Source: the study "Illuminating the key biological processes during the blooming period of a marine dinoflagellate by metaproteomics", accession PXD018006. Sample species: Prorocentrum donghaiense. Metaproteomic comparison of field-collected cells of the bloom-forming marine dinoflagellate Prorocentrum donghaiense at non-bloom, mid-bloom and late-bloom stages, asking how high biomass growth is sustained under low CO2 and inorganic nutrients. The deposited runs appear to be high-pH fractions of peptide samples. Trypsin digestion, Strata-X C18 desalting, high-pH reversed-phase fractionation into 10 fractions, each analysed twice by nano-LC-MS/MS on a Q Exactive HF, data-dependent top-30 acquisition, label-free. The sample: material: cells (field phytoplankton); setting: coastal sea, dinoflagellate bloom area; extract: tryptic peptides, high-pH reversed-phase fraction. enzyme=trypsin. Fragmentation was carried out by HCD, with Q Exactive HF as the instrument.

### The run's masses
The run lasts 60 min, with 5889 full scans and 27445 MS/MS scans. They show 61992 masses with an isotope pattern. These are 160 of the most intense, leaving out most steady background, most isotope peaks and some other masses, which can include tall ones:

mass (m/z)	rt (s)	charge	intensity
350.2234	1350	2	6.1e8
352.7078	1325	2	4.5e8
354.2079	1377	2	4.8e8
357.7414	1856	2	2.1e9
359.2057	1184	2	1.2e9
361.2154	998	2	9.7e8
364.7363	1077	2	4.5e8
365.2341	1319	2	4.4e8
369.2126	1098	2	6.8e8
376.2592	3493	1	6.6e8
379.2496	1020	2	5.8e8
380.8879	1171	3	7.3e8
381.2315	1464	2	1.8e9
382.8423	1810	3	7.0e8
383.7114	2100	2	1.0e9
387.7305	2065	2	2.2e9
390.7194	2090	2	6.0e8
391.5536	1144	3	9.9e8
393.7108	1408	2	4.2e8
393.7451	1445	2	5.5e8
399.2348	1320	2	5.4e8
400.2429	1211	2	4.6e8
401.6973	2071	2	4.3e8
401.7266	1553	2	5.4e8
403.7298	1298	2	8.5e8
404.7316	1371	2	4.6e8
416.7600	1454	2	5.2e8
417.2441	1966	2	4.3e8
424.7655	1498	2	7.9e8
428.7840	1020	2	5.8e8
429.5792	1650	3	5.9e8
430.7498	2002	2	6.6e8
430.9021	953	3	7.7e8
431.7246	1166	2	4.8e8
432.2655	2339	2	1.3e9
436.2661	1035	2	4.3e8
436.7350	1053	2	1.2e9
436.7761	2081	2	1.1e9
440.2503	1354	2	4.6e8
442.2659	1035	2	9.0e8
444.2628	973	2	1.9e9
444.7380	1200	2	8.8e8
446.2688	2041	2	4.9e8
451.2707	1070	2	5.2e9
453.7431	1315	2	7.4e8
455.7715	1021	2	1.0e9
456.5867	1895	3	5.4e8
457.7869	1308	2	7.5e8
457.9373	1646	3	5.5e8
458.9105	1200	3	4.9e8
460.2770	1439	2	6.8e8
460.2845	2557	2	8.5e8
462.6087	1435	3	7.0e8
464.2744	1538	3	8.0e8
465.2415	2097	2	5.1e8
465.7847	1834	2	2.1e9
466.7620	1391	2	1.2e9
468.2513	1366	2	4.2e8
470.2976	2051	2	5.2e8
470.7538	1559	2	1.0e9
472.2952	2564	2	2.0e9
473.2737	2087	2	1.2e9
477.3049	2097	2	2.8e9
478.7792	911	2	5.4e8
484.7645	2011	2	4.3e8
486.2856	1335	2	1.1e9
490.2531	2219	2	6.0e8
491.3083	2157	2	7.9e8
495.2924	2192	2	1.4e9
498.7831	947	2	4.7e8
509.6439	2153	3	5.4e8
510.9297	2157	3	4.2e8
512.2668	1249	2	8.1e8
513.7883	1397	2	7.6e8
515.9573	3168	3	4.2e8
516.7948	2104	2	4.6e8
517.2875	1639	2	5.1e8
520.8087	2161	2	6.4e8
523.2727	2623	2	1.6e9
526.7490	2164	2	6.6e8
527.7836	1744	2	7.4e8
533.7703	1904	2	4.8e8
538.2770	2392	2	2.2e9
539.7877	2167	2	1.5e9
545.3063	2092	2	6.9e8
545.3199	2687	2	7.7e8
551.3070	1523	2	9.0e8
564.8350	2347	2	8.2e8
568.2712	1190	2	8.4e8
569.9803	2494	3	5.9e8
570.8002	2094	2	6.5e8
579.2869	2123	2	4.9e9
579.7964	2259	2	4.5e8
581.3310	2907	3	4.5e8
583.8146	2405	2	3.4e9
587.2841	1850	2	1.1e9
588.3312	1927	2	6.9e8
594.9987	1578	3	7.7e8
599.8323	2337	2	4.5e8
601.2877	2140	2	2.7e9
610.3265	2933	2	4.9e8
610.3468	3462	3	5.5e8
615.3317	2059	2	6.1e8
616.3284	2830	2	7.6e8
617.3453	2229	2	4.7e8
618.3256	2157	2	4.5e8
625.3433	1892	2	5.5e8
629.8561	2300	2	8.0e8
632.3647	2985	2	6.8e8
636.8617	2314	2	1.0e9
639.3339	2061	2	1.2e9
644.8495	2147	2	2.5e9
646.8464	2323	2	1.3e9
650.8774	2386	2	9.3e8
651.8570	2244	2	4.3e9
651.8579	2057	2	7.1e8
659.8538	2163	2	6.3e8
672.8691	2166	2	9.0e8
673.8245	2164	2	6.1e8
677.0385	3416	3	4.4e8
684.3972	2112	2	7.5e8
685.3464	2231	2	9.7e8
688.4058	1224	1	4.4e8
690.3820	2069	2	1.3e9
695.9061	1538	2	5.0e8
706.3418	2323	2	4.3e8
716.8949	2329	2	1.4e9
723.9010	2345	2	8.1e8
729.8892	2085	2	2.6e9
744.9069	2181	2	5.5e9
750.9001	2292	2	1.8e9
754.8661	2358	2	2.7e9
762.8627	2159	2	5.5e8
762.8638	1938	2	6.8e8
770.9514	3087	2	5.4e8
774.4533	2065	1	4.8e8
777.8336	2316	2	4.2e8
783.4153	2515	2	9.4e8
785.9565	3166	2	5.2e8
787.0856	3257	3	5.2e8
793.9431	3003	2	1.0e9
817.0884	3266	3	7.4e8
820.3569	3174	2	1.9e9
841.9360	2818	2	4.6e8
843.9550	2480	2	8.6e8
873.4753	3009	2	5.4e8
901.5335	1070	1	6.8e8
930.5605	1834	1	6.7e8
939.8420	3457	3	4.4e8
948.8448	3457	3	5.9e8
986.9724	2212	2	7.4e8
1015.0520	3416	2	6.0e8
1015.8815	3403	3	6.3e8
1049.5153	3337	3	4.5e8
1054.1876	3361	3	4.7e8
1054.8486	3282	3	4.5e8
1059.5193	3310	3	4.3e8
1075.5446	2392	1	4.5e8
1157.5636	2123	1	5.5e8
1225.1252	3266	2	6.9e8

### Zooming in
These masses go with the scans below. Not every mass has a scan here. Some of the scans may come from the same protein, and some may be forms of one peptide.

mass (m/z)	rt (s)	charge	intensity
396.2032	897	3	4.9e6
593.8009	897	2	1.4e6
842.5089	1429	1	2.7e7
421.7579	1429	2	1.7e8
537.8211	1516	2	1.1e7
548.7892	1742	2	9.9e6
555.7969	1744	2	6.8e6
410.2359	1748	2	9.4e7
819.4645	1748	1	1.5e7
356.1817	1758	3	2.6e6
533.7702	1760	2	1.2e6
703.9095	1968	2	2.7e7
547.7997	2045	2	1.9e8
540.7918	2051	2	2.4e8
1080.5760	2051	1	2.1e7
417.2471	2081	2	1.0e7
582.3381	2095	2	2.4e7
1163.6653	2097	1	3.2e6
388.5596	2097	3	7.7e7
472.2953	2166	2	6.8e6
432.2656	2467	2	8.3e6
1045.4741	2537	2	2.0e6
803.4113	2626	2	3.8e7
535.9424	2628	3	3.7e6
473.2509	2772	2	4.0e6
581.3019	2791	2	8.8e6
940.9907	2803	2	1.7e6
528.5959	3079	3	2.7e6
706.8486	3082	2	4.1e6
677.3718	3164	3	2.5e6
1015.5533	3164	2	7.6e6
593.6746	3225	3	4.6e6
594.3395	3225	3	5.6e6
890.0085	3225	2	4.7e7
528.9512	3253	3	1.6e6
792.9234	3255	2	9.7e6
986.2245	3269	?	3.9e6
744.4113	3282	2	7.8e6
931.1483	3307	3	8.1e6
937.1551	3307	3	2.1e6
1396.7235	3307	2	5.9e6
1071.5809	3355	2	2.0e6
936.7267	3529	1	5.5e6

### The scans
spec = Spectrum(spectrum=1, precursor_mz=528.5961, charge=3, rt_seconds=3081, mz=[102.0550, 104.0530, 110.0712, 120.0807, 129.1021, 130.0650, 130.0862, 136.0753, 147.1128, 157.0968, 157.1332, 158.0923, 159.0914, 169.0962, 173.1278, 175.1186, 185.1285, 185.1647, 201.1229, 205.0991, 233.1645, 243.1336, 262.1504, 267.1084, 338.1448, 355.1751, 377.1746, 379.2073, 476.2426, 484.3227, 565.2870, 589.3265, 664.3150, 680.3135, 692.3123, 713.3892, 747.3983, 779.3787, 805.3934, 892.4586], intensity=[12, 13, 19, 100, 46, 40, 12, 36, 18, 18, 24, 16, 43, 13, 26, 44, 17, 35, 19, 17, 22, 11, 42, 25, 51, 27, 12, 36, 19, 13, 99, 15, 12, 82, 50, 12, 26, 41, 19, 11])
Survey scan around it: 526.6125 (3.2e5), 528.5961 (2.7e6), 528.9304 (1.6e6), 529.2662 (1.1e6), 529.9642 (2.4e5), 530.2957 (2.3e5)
Peak labels: -
Best candidate: no peptide assigned

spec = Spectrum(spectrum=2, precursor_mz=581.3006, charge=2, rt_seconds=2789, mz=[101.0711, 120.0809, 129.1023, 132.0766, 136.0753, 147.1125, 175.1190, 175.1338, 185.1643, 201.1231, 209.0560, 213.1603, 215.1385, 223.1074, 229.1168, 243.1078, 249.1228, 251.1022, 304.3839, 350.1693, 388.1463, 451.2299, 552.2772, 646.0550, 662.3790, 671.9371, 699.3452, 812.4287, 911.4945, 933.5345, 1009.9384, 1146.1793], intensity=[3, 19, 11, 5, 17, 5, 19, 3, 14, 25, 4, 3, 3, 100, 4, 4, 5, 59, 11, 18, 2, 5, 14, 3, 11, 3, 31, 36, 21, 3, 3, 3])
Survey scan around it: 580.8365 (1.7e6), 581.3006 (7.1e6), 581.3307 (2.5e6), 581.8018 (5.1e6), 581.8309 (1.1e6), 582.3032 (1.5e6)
Peak labels:
mz,ion
175.1190,y1 +R
451.2299,y3 +FE
552.2772,y4 +T
699.3452,y5 +F
812.4287,y6 +L
911.4945,y7 +V
251.1022,b2 +SY
350.1693,b3 +V
223.1074,a2
185.1643,internal VL-CO
213.1603,internal VL
249.1228,internal FT
120.0809,immonium F
136.0753,immonium Y
Best candidate: SYVLFTFER (99%)

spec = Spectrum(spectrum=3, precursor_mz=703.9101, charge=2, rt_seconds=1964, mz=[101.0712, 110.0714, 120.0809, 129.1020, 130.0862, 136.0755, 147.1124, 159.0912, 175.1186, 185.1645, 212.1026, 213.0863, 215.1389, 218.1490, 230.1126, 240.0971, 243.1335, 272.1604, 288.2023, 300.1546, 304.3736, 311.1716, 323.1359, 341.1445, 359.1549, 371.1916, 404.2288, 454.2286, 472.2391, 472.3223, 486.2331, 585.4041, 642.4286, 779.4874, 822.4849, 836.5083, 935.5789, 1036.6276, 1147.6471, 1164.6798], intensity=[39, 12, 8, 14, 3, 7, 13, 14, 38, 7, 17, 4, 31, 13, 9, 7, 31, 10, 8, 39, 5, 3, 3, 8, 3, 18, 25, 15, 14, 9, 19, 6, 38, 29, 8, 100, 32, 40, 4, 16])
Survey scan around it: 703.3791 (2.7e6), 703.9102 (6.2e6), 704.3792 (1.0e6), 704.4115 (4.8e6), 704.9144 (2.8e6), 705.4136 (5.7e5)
Peak labels:
mz,ion
175.1186,y1 +R
288.2023,y2 +L
472.3223,y4 +AI
585.4041,y5 +L
642.4286,y6 +G
779.4874,y7 +H
836.5083,y8 +G
935.5789,y9 +V
1036.6276,y10 +T
1164.6798,y11 +Q
243.1335,b2 +IE
371.1916,b3 +Q
472.2391,b4 +T
1147.6471,y11-NH3
454.2286,b4-H2O
215.1389,a2
212.1026,internal QT-H2O
230.1126,internal QT
341.1445,internal EQT-H2O
359.1549,internal EQT
101.0712,immonium Q
110.0714,immonium H
Best candidate: IEQTVGHGLAILR (75%)

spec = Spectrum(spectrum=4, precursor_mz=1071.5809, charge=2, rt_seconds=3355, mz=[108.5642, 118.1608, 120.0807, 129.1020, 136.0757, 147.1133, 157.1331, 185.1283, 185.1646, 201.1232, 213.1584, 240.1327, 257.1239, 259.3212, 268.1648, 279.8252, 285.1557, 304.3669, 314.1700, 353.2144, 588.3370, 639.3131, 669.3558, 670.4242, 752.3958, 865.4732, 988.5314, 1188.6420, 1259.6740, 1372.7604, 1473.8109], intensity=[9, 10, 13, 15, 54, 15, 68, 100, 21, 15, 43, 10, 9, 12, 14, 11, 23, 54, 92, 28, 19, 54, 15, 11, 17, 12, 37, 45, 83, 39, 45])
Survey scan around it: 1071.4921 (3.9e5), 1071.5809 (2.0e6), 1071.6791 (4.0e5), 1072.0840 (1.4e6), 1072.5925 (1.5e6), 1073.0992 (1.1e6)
Peak labels: -
Best candidate: not identified

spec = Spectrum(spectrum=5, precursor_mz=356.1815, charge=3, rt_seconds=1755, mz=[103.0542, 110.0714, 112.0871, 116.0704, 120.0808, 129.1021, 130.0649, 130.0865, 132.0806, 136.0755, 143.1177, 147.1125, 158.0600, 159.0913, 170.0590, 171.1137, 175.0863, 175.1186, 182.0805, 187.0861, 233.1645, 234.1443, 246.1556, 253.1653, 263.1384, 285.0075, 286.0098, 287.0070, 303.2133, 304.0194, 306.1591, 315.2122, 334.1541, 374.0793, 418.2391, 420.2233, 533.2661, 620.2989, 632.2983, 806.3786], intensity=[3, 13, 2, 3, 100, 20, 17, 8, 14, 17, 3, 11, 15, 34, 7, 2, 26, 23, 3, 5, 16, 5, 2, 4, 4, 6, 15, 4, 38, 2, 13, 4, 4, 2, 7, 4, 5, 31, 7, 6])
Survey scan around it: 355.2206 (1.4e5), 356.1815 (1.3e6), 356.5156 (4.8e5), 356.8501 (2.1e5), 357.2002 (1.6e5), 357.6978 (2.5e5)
Peak labels:
mz,ion
175.1186,y1 +R
303.2133,y2 +K
418.2391,y3 +D
533.2661,y4 +D
620.2989,y5 +S
806.3786,y6 +W
233.1645,a2
306.1591,internal FW-CO
334.1541,internal FW
112.0871,immonium R-NH3
120.0808,immonium F
159.0913,immonium W
Best candidate: LFWSDDKR (99%)

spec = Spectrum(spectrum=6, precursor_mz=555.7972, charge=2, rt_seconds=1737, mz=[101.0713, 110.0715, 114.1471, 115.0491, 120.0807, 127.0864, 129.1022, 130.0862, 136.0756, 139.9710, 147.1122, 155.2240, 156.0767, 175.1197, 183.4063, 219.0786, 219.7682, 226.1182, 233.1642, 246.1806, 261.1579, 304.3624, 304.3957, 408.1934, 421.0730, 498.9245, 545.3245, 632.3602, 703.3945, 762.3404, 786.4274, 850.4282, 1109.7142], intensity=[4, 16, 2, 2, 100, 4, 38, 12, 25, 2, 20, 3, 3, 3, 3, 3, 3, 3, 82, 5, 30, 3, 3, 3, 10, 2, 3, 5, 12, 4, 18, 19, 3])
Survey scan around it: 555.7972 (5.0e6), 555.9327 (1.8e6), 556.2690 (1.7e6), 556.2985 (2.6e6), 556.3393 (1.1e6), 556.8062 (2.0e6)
Peak labels: -
Best candidate: unassigned

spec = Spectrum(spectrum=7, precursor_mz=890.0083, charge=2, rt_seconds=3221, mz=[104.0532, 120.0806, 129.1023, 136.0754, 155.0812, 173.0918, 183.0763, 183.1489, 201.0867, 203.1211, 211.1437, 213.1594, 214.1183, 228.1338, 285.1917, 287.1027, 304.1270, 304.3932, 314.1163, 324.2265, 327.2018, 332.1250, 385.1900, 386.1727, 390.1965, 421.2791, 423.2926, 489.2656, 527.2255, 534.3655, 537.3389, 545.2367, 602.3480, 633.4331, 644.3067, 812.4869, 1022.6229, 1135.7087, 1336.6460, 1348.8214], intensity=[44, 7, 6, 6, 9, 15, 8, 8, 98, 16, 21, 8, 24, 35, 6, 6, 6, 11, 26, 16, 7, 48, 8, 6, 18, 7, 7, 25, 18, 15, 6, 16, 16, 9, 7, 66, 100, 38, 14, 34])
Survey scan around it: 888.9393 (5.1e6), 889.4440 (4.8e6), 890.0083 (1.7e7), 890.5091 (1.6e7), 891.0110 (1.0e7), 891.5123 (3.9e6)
Peak labels:
mz,ion
390.1965,y3 +NEK
489.2656,y4 +V
602.3480,y5 +I
812.4869,y7 +PL
1022.6229,y9 +PL
1135.7087,y10 +L
1348.8214,y13 +GGV
201.0867,b2 +EA
332.1250,b3 +M
545.2367,b6 +VGG
644.3067,b7 +V
129.1023,y1-H2O
183.0763,b2-H2O
314.1163,b3-H2O
527.2255,b6-H2O
173.0918,a2
183.1489,internal LP-CO
211.1437,internal LP
213.1594,internal VL
214.1183,internal VN
324.2265,internal LPL
327.2018,internal IVN
421.2791,internal LPLP
423.2926,internal VLPL
534.3655,internal PLPLI
537.3389,internal PLIVN
633.4331,internal PLPLIV
104.0532,immonium M
Best candidate: EAMVGGVLPLPLIVNEK (99%)

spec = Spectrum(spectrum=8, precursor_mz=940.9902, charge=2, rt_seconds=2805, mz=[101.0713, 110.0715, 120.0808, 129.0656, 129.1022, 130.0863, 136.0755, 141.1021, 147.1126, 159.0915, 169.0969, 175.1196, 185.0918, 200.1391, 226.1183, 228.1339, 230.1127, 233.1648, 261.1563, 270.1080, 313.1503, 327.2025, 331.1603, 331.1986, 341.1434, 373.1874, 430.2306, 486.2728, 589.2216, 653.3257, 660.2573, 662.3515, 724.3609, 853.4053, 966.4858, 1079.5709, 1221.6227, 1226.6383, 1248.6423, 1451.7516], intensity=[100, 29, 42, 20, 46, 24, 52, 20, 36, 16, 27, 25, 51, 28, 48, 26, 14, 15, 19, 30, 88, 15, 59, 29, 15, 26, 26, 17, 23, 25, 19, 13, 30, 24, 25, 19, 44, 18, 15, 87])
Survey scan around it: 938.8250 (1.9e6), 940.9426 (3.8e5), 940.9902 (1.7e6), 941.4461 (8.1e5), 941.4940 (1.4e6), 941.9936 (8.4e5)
Peak labels: -
Best candidate: none found

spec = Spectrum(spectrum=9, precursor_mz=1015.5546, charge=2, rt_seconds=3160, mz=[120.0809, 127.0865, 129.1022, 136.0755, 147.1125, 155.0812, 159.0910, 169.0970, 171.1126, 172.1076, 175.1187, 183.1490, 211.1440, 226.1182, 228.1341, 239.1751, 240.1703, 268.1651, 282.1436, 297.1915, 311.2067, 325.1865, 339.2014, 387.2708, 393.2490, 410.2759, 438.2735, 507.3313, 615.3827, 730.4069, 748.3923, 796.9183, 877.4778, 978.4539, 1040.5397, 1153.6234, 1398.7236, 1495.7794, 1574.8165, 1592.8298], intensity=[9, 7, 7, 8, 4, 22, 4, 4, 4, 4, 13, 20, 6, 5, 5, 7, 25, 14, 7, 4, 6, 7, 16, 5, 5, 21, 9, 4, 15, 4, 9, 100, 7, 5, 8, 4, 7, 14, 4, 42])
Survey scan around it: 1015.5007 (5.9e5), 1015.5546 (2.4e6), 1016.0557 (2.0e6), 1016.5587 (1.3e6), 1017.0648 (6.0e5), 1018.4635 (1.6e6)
Peak labels:
mz,ion
175.1187,y1 +R
387.2708,y3 +LV
615.3827,y5 +VE
730.4069,y6 +D
1040.5397,y8 +YF
1398.7236,y12
1495.7794,y13 +P
748.3923,y13++
1592.8298,y14 +P
796.9183,y14++
171.1126,b2 +AV
228.1341,b3 +G
325.1865,b4 +P
438.2735,b5 +I
877.4778,b10
1153.6234,b12 +LY
1574.8165,y14-H2O
297.1915,a4
410.2759,a5
127.0865,internal GP-CO
155.0812,internal GP
183.1490,internal PI-CO
211.1440,internal PI
268.1651,internal GPI
120.0809,immonium F
136.0755,immonium Y
Best candidate: AVGPIPPGSTLYFDVELVR (99%)

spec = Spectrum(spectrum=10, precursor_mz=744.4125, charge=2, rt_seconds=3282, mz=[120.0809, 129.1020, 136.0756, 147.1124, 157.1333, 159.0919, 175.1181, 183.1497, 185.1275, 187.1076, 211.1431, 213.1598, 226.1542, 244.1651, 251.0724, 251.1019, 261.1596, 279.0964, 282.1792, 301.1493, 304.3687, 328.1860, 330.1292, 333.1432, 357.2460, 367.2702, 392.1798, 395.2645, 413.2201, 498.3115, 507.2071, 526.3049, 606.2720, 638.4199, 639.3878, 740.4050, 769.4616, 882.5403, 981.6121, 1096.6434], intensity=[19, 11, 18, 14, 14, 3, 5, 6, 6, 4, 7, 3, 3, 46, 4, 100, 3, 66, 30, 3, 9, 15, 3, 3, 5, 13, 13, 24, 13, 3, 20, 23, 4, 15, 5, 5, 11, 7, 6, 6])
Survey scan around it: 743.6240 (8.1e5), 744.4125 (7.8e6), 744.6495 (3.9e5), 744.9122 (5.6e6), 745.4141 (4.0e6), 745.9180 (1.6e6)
Peak labels:
mz,ion
147.1124,y1 +K
244.1651,y2 +P
357.2460,y3 +I
638.4199,y6 +PIA
769.4616,y7 +M
882.5403,y8 +L
981.6121,y9 +V
1096.6434,y10 +D
279.0964,b2 +DY
392.1798,b3 +L
507.2071,b4 +D
606.2720,b5 +V
129.1020,y1-H2O
226.1542,y2-H2O
251.1019,a2
157.1333,internal IA-CO
183.1497,internal PI-CO
185.1275,internal IA
211.1431,internal PI
213.1598,internal VL
282.1792,internal PIA
328.1860,internal LDV
395.2645,internal PIAI
413.2201,internal MPIA
136.0756,immonium Y
Best candidate: DYLDVLMPIAIPK (99%)

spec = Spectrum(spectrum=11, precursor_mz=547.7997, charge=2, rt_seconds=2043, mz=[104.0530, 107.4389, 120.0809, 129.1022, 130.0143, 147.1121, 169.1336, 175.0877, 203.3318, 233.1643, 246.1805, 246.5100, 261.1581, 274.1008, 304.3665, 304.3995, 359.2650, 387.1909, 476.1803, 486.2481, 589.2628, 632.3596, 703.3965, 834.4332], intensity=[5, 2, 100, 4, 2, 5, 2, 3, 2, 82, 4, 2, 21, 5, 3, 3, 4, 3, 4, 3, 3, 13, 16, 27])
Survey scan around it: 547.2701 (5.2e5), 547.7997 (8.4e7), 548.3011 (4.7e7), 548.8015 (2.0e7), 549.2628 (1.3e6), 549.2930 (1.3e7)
Peak labels: -
Best candidate: none found

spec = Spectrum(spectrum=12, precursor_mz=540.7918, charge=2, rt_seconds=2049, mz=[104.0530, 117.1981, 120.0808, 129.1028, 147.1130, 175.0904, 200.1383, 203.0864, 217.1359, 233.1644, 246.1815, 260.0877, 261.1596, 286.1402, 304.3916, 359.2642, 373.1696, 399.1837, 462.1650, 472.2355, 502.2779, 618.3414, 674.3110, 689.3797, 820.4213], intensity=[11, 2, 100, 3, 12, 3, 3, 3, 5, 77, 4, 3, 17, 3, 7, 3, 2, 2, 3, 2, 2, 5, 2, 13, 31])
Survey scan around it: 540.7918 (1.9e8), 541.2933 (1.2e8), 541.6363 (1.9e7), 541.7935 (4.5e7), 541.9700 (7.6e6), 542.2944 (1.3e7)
Peak labels:
mz,ion
147.1130,y1 +K
246.1815,y2 +V
359.2642,y3 +L
618.3414,y6 +SGD
689.3797,y7 +A
820.4213,y8 +M
261.1596,b2 +FI
129.1028,y1-H2O
233.1644,a2
175.0904,internal MA-CO
203.0864,internal MA
260.0877,internal SGD
286.1402,internal GDL
373.1696,internal SGDL
104.0530,immonium M
120.0808,immonium F
Best candidate: FIMASGDLVK (99%)

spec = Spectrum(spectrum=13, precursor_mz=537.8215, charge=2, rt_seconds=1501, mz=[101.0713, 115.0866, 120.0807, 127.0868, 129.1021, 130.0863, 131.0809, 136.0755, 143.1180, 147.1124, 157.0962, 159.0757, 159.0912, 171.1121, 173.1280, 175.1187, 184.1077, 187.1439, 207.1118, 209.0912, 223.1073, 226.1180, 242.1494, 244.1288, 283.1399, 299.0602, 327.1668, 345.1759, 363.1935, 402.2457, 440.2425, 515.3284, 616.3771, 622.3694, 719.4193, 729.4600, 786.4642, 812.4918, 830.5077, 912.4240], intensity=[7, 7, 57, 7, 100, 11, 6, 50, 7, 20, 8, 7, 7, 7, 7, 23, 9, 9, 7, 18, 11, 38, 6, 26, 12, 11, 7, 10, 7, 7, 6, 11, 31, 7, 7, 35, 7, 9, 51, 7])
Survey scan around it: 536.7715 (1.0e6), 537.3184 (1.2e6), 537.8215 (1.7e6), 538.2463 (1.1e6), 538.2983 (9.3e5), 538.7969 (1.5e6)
Peak labels:
mz,ion
175.1187,y1 +R
402.2457,y3 +IN
515.3284,y4 +L
616.3771,y5 +T
729.4600,y6 +L
830.5077,y7 +T
244.1288,b2 +DK
345.1759,b3 +T
812.4918,y7-H2O
226.1180,b2-H2O
327.1668,b3-H2O
Best candidate: DKTLTLINR via the M+1 peak (99%)

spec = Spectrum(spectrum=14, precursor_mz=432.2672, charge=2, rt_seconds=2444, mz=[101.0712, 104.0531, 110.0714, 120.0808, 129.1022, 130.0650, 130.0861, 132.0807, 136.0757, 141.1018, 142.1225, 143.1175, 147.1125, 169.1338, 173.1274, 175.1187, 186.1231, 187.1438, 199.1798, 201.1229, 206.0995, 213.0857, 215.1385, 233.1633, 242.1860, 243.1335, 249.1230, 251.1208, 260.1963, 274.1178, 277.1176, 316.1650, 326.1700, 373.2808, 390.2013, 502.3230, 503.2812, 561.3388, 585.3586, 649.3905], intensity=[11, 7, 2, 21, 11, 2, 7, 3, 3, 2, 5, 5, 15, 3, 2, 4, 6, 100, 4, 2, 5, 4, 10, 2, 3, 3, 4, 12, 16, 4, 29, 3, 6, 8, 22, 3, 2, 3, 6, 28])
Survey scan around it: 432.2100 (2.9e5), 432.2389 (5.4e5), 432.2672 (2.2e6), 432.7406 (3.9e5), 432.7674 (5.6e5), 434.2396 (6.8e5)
Peak labels:
mz,ion
147.1125,y1 +K
260.1963,y2 +I
373.2808,y3 +I
502.3230,y4 +E
649.3905,y5 +F
215.1385,b2 +TI
129.1022,y1-H2O
130.0861,y1-NH3
242.1860,y2-H2O
187.1438,a2
243.1335,internal EI
249.1230,internal FE-CO
277.1176,internal FE
390.2013,internal IFE
120.0808,immonium F
Best candidate: TIFEIIK (99%)

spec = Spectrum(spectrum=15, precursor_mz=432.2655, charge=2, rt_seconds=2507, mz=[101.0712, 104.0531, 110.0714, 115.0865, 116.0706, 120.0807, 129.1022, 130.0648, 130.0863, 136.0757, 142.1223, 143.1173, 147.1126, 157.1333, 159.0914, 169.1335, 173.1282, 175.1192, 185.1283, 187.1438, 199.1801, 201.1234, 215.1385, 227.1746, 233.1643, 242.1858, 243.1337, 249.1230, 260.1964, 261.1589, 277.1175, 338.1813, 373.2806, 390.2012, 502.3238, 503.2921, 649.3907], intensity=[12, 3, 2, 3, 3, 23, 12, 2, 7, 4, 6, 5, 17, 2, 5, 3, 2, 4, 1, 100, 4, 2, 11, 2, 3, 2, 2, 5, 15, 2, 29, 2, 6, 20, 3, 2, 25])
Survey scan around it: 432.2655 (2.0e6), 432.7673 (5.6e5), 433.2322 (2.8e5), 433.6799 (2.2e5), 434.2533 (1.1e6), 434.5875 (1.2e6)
Same precursor as scan 14. The peaks in common include scan 14's b2, y1, y2, y3, y4 and y5.
Peak labels:
mz,ion
147.1126,y1 +K
260.1964,y2 +I
373.2806,y3 +I
502.3238,y4 +E
649.3907,y5 +F
215.1385,b2 +TI
129.1022,y1-H2O
130.0863,y1-NH3
242.1858,y2-H2O
187.1438,a2
199.1801,internal II-CO
227.1746,internal II
233.1643,internal IF-CO
243.1337,internal EI
249.1230,internal FE-CO
261.1589,internal IF
277.1175,internal FE
390.2012,internal IFE
120.0807,immonium F
Best candidate: TIFEIIK (99%)

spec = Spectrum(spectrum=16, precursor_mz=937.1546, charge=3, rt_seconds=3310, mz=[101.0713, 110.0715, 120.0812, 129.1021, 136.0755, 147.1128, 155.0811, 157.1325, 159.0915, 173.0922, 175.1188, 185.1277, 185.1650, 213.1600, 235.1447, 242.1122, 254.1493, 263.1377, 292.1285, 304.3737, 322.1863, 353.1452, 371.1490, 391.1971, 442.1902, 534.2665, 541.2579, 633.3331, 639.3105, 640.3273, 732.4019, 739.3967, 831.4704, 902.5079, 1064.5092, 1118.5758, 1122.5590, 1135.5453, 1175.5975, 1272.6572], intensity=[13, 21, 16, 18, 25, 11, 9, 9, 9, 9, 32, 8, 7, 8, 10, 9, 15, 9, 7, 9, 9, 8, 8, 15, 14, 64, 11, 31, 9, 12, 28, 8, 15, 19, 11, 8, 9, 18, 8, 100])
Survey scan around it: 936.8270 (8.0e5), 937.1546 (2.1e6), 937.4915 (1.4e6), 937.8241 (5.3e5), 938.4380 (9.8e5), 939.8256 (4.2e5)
Peak labels:
mz,ion
175.1188,y1 +R
534.2665,y4 +PFD
732.4019,y6 +VV
831.4704,y7 +V
902.5079,y8 +A
1118.5758,y10 +SE
1175.5975,y11 +G
1272.6572,y12 +P
263.1377,b2 +VY
391.1971,b3 +Q
235.1447,a2
155.0811,internal PG
157.1325,internal AI-CO
173.0922,internal TA
185.1277,internal AI
242.1122,internal PGS
292.1285,internal YQ
442.1902,internal PGSEA
541.2579,internal PGSEAV
101.0713,immonium Q
120.0812,immonium F
136.0755,immonium Y
Best candidate: VYQLETAM(ox)GAAIASLPGSEAVVVPFDR via the M+2 peak (55%); alternatively VYQLETAMGAAIASLP(ox)GSEAVVVPFDR via the M+2 peak (35%)
Same sequence; the site is what is uncertain.

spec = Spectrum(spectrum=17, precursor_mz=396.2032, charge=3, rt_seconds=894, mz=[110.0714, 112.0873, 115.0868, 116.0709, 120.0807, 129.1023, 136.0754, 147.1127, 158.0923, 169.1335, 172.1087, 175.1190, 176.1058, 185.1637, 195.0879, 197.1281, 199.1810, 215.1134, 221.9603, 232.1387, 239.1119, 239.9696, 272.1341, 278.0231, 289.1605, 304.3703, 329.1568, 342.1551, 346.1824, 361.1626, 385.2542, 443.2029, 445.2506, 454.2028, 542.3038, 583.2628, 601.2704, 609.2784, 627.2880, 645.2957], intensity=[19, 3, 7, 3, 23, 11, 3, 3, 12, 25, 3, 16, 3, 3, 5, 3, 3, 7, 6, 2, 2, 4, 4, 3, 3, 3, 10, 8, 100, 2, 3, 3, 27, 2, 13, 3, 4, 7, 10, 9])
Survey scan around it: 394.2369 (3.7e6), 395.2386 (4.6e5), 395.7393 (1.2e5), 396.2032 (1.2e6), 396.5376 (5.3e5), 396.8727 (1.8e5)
Peak labels:
mz,ion
175.1190,y1 +R
232.1387,y2 +G
289.1605,y3 +G
346.1824,y4 +G
445.2506,y5 +V
542.3038,y6 +P
342.1551,b3 +FGH
443.2029,b4 +T
645.2957,b6 +TT
158.0923,y1-NH3
215.1134,y2-NH3
272.1341,y3-NH3
329.1568,y4-NH3
627.2880,b6-H2O
169.1335,internal PV-CO
195.0879,internal GH
197.1281,internal PV
239.1119,internal HT
110.0714,immonium H
112.0873,immonium R-NH3
120.0807,immonium F
Best candidate: FGHTTTPVGGGR (99%)

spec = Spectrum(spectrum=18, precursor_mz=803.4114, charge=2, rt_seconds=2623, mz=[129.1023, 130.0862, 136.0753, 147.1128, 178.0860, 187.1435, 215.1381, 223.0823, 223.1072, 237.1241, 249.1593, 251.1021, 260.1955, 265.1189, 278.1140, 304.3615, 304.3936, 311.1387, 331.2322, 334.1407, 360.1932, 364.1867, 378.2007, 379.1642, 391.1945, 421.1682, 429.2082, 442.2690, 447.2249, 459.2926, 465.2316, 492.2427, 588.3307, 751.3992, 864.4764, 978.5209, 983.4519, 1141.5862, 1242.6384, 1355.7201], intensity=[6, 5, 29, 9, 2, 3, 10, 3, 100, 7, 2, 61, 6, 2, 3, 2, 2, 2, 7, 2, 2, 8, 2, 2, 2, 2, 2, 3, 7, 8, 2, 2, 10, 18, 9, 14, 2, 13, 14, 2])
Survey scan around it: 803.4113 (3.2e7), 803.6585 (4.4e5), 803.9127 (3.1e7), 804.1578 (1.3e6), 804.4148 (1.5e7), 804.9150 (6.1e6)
Peak labels:
mz,ion
147.1128,y1 +K
260.1955,y2 +L
331.2322,y3 +A
459.2926,y4 +Q
588.3307,y5 +E
751.3992,y6 +Y
864.4764,y7 +L
1242.6384,y10 +QYS
1355.7201,y11 +L
251.1021,b2 +SY
364.1867,b3 +L
492.2427,b4 +Q
129.1023,y1-H2O
130.0862,y1-NH3
442.2690,y4-NH3
223.1072,a2
421.1682,internal YEQ
136.0753,immonium Y
Best candidate: SYLQYSLYEQALK (99%)

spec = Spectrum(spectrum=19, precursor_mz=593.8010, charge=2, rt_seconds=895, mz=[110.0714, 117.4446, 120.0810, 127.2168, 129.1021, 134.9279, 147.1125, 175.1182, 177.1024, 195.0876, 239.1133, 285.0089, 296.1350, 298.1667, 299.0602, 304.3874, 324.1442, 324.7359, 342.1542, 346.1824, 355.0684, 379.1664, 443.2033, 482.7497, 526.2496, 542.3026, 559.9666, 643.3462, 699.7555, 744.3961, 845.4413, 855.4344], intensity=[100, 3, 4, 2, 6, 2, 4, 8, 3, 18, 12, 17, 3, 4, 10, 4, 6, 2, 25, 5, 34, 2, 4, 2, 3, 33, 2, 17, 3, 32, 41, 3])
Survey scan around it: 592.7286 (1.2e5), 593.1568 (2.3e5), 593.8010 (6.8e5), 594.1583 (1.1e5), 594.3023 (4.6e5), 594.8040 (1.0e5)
The same neutral mass as scan 17, at another charge and at about the same time. The peaks in common include scan 17's b3, b4, y1, y4 and y6.
Peak labels:
mz,ion
175.1182,y1 +R
346.1824,y4 +GGG
542.3026,y6 +PV
643.3462,y7 +T
744.3961,y8 +T
845.4413,y9 +T
342.1542,b3 +FGH
443.2033,b4 +T
482.7497,y10-H2O++
324.1442,b3-H2O
177.1024,a2
195.0876,internal GH
239.1133,internal HT
296.1350,internal GHT
110.0714,immonium H
120.0810,immonium F
Best candidate: FGHTTTPVGGGR (99%)

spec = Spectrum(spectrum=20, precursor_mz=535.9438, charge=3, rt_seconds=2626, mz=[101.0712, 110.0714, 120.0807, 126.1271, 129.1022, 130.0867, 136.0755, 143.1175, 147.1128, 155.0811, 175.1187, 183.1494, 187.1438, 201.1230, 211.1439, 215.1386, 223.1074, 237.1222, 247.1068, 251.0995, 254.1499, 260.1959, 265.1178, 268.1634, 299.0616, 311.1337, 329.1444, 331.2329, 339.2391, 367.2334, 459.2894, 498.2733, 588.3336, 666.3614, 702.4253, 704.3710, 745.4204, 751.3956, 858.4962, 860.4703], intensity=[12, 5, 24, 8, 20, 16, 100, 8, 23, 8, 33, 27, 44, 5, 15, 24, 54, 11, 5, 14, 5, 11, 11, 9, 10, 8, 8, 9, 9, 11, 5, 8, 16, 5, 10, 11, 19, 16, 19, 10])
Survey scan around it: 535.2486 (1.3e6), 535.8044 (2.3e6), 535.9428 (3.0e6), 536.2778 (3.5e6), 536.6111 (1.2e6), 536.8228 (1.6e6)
Same neutral mass as scan 18, at another charge and at about the same time. Shared peaks include scan 18's b2, y1, y2, y3, y4, y5 and y6.
Peak labels:
mz,ion
147.1128,y1 +K
260.1959,y2 +L
331.2329,y3 +A
459.2894,y4 +Q
588.3336,y5 +E
751.3956,y6 +Y
251.0995,b2 +SY
129.1022,y1-H2O
130.0867,y1-NH3
223.1074,a2
311.1337,internal EQA-H2O
329.1444,internal EQA
101.0712,immonium Q
136.0755,immonium Y
Best candidate: SYLQYSLYEQALK (99%)

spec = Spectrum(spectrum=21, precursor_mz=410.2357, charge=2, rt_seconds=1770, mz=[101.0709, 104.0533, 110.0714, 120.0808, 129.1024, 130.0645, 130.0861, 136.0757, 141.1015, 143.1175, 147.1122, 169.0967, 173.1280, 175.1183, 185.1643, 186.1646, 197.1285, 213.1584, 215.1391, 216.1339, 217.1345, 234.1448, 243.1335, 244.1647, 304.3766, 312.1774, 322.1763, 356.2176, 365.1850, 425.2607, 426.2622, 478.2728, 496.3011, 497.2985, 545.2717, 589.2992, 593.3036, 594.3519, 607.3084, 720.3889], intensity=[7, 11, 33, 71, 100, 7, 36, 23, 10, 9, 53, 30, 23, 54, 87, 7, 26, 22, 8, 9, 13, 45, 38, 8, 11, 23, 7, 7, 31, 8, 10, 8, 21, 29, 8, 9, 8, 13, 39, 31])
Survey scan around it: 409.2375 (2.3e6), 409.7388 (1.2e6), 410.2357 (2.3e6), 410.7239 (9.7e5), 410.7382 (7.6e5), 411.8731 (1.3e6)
Peak labels:
mz,ion
147.1122,y1 +K
234.1448,y2 +S
365.1850,y3 +M
478.2728,y4 +L
607.3084,y5 +E
720.3889,y6 +L
213.1584,b2 +VL
129.1024,y1-H2O
130.0861,y1-NH3
216.1339,y2-H2O
589.2992,y5-H2O
185.1643,a2
356.2176,internal LEL
104.0533,immonium M
Best candidate: VLELMSK (99%)

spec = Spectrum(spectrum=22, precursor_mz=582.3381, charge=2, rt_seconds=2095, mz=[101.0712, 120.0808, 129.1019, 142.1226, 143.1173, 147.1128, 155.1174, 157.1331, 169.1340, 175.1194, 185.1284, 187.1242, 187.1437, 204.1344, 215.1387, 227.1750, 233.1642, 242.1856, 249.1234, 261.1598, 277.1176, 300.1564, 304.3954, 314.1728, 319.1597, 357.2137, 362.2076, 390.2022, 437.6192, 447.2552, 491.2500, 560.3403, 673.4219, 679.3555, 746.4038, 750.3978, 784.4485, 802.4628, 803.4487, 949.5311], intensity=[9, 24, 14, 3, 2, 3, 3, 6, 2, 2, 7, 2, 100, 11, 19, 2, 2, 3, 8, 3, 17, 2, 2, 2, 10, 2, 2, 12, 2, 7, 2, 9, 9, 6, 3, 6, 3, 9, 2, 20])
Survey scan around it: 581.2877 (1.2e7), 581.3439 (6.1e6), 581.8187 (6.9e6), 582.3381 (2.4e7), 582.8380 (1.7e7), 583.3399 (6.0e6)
Relative to scan 14, the neutral mass is about 300.14 Da heavier. Recurring here: scan 14's b2 and y1. Moved by the same mass: scan 14's y2 to 560.3403 (y5 here), y3 to 673.4219 (y6 here), y4 to 802.4628 (y7 here), y5 to 949.5311 (y8 here).
Peak labels:
mz,ion
147.1128,y1 +K
204.1344,y2 +G
319.1597,y3 +D
447.2552,y4 +K
560.3403,y5 +I
673.4219,y6 +I
802.4628,y7 +E
949.5311,y8 +F
215.1387,b2 +TI
362.2076,b3 +F
491.2500,b4 +E
129.1019,y1-H2O
784.4485,y7-H2O
187.1437,a2
227.1750,internal II
233.1642,internal IF-CO
242.1856,internal IK
249.1234,internal FE-CO
261.1598,internal IF
277.1176,internal FE
357.2137,internal IKD
390.2022,internal IFE
120.0808,immonium F
Best candidate: TIFEIIKDGK (99%)

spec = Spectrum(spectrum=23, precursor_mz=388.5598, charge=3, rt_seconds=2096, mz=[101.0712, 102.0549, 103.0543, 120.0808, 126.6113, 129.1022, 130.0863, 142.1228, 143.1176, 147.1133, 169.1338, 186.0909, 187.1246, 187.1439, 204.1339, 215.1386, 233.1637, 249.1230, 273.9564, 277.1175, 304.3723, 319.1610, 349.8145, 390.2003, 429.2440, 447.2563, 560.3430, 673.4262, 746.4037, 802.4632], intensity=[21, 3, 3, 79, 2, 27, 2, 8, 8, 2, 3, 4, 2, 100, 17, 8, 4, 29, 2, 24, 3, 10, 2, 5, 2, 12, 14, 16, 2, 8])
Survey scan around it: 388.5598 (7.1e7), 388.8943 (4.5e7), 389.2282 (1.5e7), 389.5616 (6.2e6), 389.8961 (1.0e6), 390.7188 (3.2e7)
Same neutral mass as scan 22, at another charge and at about the same time. Recurring here: that scan's b2, y1, y2, y3, y4, y5, y6 and y7.
Peak labels:
mz,ion
147.1133,y1 +K
204.1339,y2 +G
319.1610,y3 +D
447.2563,y4 +K
560.3430,y5 +I
673.4262,y6 +I
802.4632,y7 +E
215.1386,b2 +TI
129.1022,y1-H2O
130.0863,y1-NH3
429.2440,y4-H2O
187.1439,a2
249.1230,internal FE-CO
277.1175,internal FE
390.2003,internal IFE
102.0549,immonium E
120.0808,immonium F
Best candidate: TIFEIIKDGK (99%)

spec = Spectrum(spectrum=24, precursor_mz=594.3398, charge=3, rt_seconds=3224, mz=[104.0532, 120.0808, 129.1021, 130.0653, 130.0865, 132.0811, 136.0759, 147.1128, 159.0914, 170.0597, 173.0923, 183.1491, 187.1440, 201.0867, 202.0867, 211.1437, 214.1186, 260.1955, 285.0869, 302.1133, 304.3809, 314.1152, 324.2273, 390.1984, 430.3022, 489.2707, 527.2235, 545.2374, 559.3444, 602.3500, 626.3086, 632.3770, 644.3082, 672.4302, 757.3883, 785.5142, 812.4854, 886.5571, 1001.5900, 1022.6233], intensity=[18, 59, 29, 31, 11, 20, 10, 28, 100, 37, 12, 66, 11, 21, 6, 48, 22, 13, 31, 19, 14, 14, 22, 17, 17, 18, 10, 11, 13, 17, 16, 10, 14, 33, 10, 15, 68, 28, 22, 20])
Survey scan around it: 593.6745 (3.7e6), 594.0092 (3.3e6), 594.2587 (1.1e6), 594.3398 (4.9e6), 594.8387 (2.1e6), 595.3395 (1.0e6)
Peak labels:
mz,ion
147.1128,y1 +K
390.1984,y3 +NE
489.2707,y4 +V
602.3500,y5 +I
812.4854,y7 +PL
1022.6233,y9 +PL
201.0867,b2 +EA
545.2374,b6
644.3082,b7 +V
757.3883,b8 +L
129.1021,y1-H2O
130.0865,y1-NH3
314.1152,b3-H2O
527.2235,b6-H2O
173.0923,a2
214.1186,internal VGG
324.2273,internal LPL
104.0532,immonium M
Best candidate: EAMVGGVLPLPLIVNEK via the M+2 peak (99%)

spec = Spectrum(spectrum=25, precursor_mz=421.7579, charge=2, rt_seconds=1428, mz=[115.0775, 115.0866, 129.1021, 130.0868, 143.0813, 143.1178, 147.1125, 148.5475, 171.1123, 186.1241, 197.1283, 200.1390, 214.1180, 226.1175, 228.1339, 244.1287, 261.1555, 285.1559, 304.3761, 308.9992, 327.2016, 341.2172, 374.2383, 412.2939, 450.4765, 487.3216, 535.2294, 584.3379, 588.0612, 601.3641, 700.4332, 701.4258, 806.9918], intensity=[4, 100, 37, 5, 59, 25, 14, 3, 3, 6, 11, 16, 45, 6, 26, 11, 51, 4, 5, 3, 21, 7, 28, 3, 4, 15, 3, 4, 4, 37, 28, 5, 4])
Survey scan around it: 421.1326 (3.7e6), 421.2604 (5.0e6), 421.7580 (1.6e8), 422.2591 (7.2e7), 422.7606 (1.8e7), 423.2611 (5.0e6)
Peak labels:
mz,ion
147.1125,y1 +K
261.1555,y2 +N
374.2383,y3 +L
487.3216,y4 +I
601.3641,y5 +N
700.4332,y6 +V
143.0813,b2 +AA
129.1021,y1-H2O
130.0868,y1-NH3
244.1287,y2-NH3
584.3379,y5-NH3
115.0866,a2
143.1178,internal AV-CO
171.1123,internal AV
186.1241,internal VN-CO
200.1390,internal NI-CO
214.1180,internal VN
228.1339,internal NI
285.1559,internal AVN
327.2016,internal VNI
341.2172,internal NIL
Best candidate: AAVNILNK (99%)

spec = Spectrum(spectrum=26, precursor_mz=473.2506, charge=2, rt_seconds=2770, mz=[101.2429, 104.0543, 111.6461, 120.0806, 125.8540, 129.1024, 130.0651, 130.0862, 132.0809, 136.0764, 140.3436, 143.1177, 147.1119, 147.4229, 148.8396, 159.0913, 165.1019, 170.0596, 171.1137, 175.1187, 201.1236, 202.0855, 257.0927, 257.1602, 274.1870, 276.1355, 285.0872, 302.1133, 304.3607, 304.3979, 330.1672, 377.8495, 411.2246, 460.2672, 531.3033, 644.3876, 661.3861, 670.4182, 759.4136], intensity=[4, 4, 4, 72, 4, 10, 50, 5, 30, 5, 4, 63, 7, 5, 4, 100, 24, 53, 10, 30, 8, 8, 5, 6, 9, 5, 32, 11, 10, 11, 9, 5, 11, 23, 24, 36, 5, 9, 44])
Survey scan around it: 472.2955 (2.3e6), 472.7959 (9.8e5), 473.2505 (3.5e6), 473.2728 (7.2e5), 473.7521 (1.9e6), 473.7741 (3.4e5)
Peak labels:
mz,ion
175.1187,y1 +R
274.1870,y2 +V
460.2672,y3 +W
531.3033,y4 +A
644.3876,y5 +L
759.4136,y6 +D
302.1133,b2 +WD
257.1602,y2-NH3
159.0913,immonium W
Best candidate: WDLAWVR (99%)

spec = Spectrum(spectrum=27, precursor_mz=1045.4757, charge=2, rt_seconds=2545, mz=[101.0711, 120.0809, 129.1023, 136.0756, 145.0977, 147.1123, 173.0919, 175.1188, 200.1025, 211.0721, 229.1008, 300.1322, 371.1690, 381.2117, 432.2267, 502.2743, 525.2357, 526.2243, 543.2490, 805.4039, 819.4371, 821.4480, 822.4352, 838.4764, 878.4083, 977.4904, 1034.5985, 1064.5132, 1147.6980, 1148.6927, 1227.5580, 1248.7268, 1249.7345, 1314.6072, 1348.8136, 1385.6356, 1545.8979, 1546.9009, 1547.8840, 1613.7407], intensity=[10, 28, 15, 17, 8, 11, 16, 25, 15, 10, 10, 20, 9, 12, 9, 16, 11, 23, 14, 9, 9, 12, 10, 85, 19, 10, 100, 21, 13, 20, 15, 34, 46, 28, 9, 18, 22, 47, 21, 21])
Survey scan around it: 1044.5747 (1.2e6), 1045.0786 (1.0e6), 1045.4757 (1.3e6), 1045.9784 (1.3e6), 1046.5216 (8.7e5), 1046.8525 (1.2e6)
Peak labels:
mz,ion
175.1188,y1 +R
502.2743,y4 +QQA
878.4083,y7 +FND
977.4904,y8 +V
1064.5132,y9 +S
1227.5580,y10 +Y
1314.6072,y11 +S
1385.6356,y12 +A
1613.7407,y14 +PM
101.0711,immonium Q
120.0809,immonium F
136.0756,immonium Y
Best candidate: ASFGNPMASYSVFNDQQAR (99%)

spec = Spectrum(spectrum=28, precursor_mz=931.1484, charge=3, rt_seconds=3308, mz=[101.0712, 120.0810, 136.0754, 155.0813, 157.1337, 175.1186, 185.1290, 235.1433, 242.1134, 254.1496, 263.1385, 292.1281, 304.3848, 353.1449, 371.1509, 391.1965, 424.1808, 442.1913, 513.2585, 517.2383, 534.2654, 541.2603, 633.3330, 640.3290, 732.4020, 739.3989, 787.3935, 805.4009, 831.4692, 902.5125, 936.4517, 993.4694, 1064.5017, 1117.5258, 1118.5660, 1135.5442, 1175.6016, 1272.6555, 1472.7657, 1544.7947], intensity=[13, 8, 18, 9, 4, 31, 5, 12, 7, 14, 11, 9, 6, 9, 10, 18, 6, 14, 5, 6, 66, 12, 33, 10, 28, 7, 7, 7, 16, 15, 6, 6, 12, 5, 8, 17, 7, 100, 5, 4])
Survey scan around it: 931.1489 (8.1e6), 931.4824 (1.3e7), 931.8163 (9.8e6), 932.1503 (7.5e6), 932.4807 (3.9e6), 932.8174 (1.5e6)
Peak labels:
mz,ion
175.1186,y1 +R
534.2654,y4 +PFD
732.4020,y6 +VV
831.4692,y7 +V
902.5125,y8 +A
1175.6016,y11 +GSE
1272.6555,y12 +P
1472.7657,y14 +SL
263.1385,b2 +VY
391.1965,b3 +Q
805.4009,b7
936.4517,b8 +M
993.4694,b9 +G
1064.5017,b10 +A
1135.5442,b11 +A
517.2383,y4-NH3
787.3935,b7-H2O
1117.5258,b11-H2O
235.1433,a2
155.0813,internal PG
157.1337,internal AI-CO
185.1290,internal AI
242.1134,internal PGS
292.1281,internal YQ
442.1913,internal PGSEA
541.2603,internal PGSEAV
101.0712,immonium Q
120.0810,immonium F
136.0754,immonium Y
Best candidate: VYQLETAMGAAIASLPGSEAVVVPFDR (99%)

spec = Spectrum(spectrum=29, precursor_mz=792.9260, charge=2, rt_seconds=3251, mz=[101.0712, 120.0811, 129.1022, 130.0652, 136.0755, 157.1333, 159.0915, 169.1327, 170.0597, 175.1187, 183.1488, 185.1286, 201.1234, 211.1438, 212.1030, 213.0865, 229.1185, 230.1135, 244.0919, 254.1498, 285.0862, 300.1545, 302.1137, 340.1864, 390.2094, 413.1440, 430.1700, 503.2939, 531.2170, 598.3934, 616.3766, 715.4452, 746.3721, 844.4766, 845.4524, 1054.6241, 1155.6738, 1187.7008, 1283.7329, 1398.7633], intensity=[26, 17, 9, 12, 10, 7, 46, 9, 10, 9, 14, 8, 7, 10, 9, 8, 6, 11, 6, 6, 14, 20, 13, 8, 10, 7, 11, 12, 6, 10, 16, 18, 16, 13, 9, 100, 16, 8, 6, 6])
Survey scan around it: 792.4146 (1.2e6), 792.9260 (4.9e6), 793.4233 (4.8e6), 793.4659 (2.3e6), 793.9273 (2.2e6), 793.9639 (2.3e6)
Peak labels:
mz,ion
175.1187,y1 +R
390.2094,y3 +NT
503.2939,y4 +L
616.3766,y5 +I
715.4452,y6 +V
1054.6241,y9 +PLE
1155.6738,y10 +T
1283.7329,y11 +Q
1398.7633,y12 +D
302.1137,b2 +WD
430.1700,b3 +Q
531.2170,b4 +T
413.1440,b3-NH3
183.1488,internal PL-CO
201.1234,internal EV-CO
211.1438,internal PL
212.1030,internal QT-H2O
229.1185,internal EV
230.1135,internal QT
244.0919,internal DQ
340.1864,internal PLE
101.0712,immonium Q
159.0915,immonium W
Best candidate: WDQTPLEVILNTR (99%)

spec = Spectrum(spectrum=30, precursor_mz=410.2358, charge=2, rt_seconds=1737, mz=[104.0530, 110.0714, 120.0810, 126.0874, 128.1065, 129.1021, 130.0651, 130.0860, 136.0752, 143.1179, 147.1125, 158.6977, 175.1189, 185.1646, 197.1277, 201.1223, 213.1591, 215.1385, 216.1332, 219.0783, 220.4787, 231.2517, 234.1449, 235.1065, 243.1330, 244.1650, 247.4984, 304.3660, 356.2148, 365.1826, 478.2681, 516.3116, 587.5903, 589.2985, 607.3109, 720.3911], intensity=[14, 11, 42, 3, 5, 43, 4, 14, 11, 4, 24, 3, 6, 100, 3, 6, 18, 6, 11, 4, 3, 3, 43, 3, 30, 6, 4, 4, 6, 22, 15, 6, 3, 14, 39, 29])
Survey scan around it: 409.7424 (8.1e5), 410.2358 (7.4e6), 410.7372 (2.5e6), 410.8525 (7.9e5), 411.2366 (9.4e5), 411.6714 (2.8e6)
The same precursor as scan 21. Shared peaks include that scan's b2, y1, y2, y3, y4, y5 and y6.
Peak labels:
mz,ion
147.1125,y1 +K
234.1449,y2 +S
365.1826,y3 +M
478.2681,y4 +L
607.3109,y5 +E
720.3911,y6 +L
213.1591,b2 +VL
129.1021,y1-H2O
130.0860,y1-NH3
216.1332,y2-H2O
589.2985,y5-H2O
185.1646,a2
215.1385,internal LE-CO
219.0783,internal MS
243.1330,internal LE
356.2148,internal LEL
104.0530,immonium M
Best candidate: VLELMSK (99%)

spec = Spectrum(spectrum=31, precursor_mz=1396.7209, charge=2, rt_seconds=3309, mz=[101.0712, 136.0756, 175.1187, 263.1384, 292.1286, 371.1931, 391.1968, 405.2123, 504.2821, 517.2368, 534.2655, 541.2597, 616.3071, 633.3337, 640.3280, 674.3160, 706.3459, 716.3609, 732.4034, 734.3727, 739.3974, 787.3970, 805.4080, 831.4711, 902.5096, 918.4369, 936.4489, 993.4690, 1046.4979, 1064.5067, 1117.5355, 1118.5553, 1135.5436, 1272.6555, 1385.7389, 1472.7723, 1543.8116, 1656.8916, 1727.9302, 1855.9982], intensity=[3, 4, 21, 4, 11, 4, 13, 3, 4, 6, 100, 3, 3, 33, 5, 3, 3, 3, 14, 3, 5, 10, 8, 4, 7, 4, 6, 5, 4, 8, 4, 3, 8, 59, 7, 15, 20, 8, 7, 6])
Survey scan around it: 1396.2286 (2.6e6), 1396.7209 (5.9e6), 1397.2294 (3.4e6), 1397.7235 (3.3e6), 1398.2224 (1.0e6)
Peak labels:
mz,ion
175.1187,y1 +R
534.2655,y4 +PFD
732.4034,y6 +VV
831.4711,y7 +V
902.5096,y8 +A
1272.6555,y12
1385.7389,y13 +L
1472.7723,y14 +S
1543.8116,y15 +A
1656.8916,y16 +I
1727.9302,y17 +A
1855.9982,y19 +GA
263.1384,b2 +VY
391.1968,b3 +Q
504.2821,b4 +L
734.3727,b6 +ET
805.4080,b7 +A
936.4489,b8 +M
993.4690,b9 +G
1064.5067,b10 +A
1135.5436,b11 +A
517.2368,y4-NH3
716.3609,b6-H2O
787.3970,b7-H2O
918.4369,b8-H2O
1046.4979,b10-H2O
1117.5355,b11-H2O
292.1286,internal YQ
371.1931,internal QLE
405.2123,internal YQL
541.2597,internal PGSEAV
101.0712,immonium Q
136.0756,immonium Y
Best candidate: VYQLETAMGAAIASLPGSEAVVVPFDR via the M+1 peak (99%)

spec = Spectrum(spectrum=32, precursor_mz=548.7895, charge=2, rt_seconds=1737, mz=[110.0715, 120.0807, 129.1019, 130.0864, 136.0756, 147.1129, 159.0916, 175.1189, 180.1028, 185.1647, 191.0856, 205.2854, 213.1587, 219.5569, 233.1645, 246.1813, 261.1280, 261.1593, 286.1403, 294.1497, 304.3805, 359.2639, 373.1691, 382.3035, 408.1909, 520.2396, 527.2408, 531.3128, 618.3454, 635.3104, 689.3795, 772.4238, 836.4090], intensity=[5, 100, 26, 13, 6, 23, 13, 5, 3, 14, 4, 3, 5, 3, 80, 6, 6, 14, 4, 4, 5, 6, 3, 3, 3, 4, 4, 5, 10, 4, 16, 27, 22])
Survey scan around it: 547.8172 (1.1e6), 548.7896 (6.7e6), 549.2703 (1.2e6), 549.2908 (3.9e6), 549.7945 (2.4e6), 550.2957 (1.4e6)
Against scan 12, the neutral mass is about 16.00 Da heavier. Shared peaks include scan 12's b2, y1, y2, y3, y6 and y7. Shifted by that mass: that scan's y8 to 836.4090.
Peak labels:
mz,ion
147.1129,y1 +K
246.1813,y2 +V
359.2639,y3 +L
531.3128,y5 +GD
618.3454,y6 +S
689.3795,y7 +A
836.4090,y8 +M(ox)
261.1593,b2 +FI
408.1909,b3 +M(ox)
129.1019,y1-H2O
130.0864,y1-NH3
772.4238,y8-CH4SO
233.1645,a2
185.1647,internal LV-CO
213.1587,internal LV
261.1280,internal IM(ox)
286.1403,internal GDL
373.1691,internal SGDL
120.0807,immonium F
Best candidate: FIM(ox)ASGDLVK (99%)

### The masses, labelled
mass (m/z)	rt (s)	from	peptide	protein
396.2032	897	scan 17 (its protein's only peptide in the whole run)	FGHTTTPVGGGR	Uncharacterized protein (A0ABN9PCX1) (rests on one peptide)
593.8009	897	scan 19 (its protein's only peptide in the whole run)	FGHTTTPVGGGR	Uncharacterized protein (A0ABN9PCX1) (rests on one peptide)
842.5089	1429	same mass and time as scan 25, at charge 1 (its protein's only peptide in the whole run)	AAVNILNK	Cilia- and flagella-associated protein 157 (A0ABN9Y9A2) (rests on one peptide)
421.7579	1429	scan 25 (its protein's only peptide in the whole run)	AAVNILNK	Cilia- and flagella-associated protein 157 (A0ABN9Y9A2) (rests on one peptide)
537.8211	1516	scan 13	DKTLTLINR via the M+1 peak	PCI domain-containing protein (A0ABN9TBF3)
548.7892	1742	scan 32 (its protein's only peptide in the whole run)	FIM(ox)ASGDLVK	Transmembrane BAX inhibitor motif-containing protein 4 (A0ABN9WA29) (rests on one peptide)
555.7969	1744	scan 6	unknown	-
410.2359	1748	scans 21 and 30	VLELMSK	Uncharacterized protein (A0ABN9TTR1)
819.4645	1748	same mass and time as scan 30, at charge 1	VLELMSK	Uncharacterized protein (A0ABN9TTR1)
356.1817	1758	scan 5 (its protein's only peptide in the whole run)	LFWSDDKR	FDX-ACB domain-containing protein (A0ABN9ULJ9) (rests on one peptide)
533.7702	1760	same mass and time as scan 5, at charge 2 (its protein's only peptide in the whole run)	LFWSDDKR	FDX-ACB domain-containing protein (A0ABN9ULJ9) (rests on one peptide)
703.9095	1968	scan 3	IEQTVGHGLAILR (uncertain)	-
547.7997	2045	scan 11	unknown	-
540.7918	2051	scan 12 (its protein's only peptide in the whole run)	FIMASGDLVK	Transmembrane BAX inhibitor motif-containing protein 4 (A0ABN9WA29) (rests on one peptide)
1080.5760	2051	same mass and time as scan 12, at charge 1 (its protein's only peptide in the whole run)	FIMASGDLVK	Transmembrane BAX inhibitor motif-containing protein 4 (A0ABN9WA29) (rests on one peptide)
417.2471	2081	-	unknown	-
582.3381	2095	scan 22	TIFEIIKDGK	60S acidic ribosomal protein P2 (A0ABN9SLB0)
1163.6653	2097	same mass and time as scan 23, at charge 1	TIFEIIKDGK	60S acidic ribosomal protein P2 (A0ABN9SLB0)
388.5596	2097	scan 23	TIFEIIKDGK	60S acidic ribosomal protein P2 (A0ABN9SLB0)
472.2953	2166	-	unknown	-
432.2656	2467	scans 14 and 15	TIFEIIK	60S acidic ribosomal protein P2 (A0ABN9SLB0)
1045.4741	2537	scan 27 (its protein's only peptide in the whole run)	ASFGNPMASYSVFNDQQAR	TM2 domain-containing protein (A0ABN9PJS7) (rests on one peptide)
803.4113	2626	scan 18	SYLQYSLYEQALK	a variant or close relative of PCI domain-containing protein (A0ABN9TBF3)
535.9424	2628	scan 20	SYLQYSLYEQALK	a variant or close relative of PCI domain-containing protein (A0ABN9TBF3)
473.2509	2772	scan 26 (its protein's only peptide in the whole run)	WDLAWVR	Uncharacterized protein (A0ABN9RBH9) (rests on one peptide)
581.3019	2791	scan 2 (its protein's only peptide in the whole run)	SYVLFTFER	Serine protease (A0ABN9PKD1) (rests on one peptide)
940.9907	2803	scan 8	unknown	-
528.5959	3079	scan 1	unknown	-
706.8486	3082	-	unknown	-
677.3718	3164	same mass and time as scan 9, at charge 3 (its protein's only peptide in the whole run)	AVGPIPPGSTLYFDVELVR	peptidylprolyl isomerase (A0ABN9WFJ5) (rests on one peptide)
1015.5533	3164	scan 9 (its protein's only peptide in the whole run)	AVGPIPPGSTLYFDVELVR	peptidylprolyl isomerase (A0ABN9WFJ5) (rests on one peptide)
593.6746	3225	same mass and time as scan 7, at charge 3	EAMVGGVLPLPLIVNEK	UTP--glucose-1-phosphate uridylyltransferase (A0ABN9RD88)
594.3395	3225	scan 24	EAMVGGVLPLPLIVNEK via the M+2 peak	UTP--glucose-1-phosphate uridylyltransferase (A0ABN9RD88)
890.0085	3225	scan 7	EAMVGGVLPLPLIVNEK	UTP--glucose-1-phosphate uridylyltransferase (A0ABN9RD88)
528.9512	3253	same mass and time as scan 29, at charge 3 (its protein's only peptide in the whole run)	WDQTPLEVILNTR	SnoaL-like domain-containing protein (A0ABN9PB04) (rests on one peptide)
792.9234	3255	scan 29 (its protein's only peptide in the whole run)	WDQTPLEVILNTR	SnoaL-like domain-containing protein (A0ABN9PB04) (rests on one peptide)
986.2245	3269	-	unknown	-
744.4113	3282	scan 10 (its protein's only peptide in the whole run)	DYLDVLMPIAIPK	J domain-containing protein (A0ABN9SZK4) (rests on one peptide)
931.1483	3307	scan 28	VYQLETAMGAAIASLPGSEAVVVPFDR	UTP--glucose-1-phosphate uridylyltransferase (A0ABN9RD88)
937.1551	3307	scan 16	VYQLETAM(ox)GAAIASLPGSEAVVVPFDR via the M+2 peak (site uncertain)	UTP--glucose-1-phosphate uridylyltransferase (A0ABN9RD88)
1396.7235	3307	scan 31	VYQLETAMGAAIASLPGSEAVVVPFDR via the M+1 peak	UTP--glucose-1-phosphate uridylyltransferase (A0ABN9RD88)
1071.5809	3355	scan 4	unknown	-
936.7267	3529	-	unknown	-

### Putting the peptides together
- Scans 7, 16, 24, 28 and 31: 2 peptides of UTP--glucose-1-phosphate uridylyltransferase (PCOR1329_LOCUS18765, A0ABN9RD88, Prorocentrum cordatum). These scans cover residues 364-380 and 394-420 of its 601 residues.
- Scans 13, 18 and 20: 2 peptides of PCI domain-containing protein (PCOR1329_LOCUS37472, A0ABN9TBF3, Prorocentrum cordatum) or of its close relatives.
- Scans 14, 15, 22 and 23: 2 peptides of 60S acidic ribosomal protein P2 (PCOR1329_LOCUS30577, A0ABN9SLB0, Prorocentrum cordatum). These scans cover residues 52-61 of its 114 residues.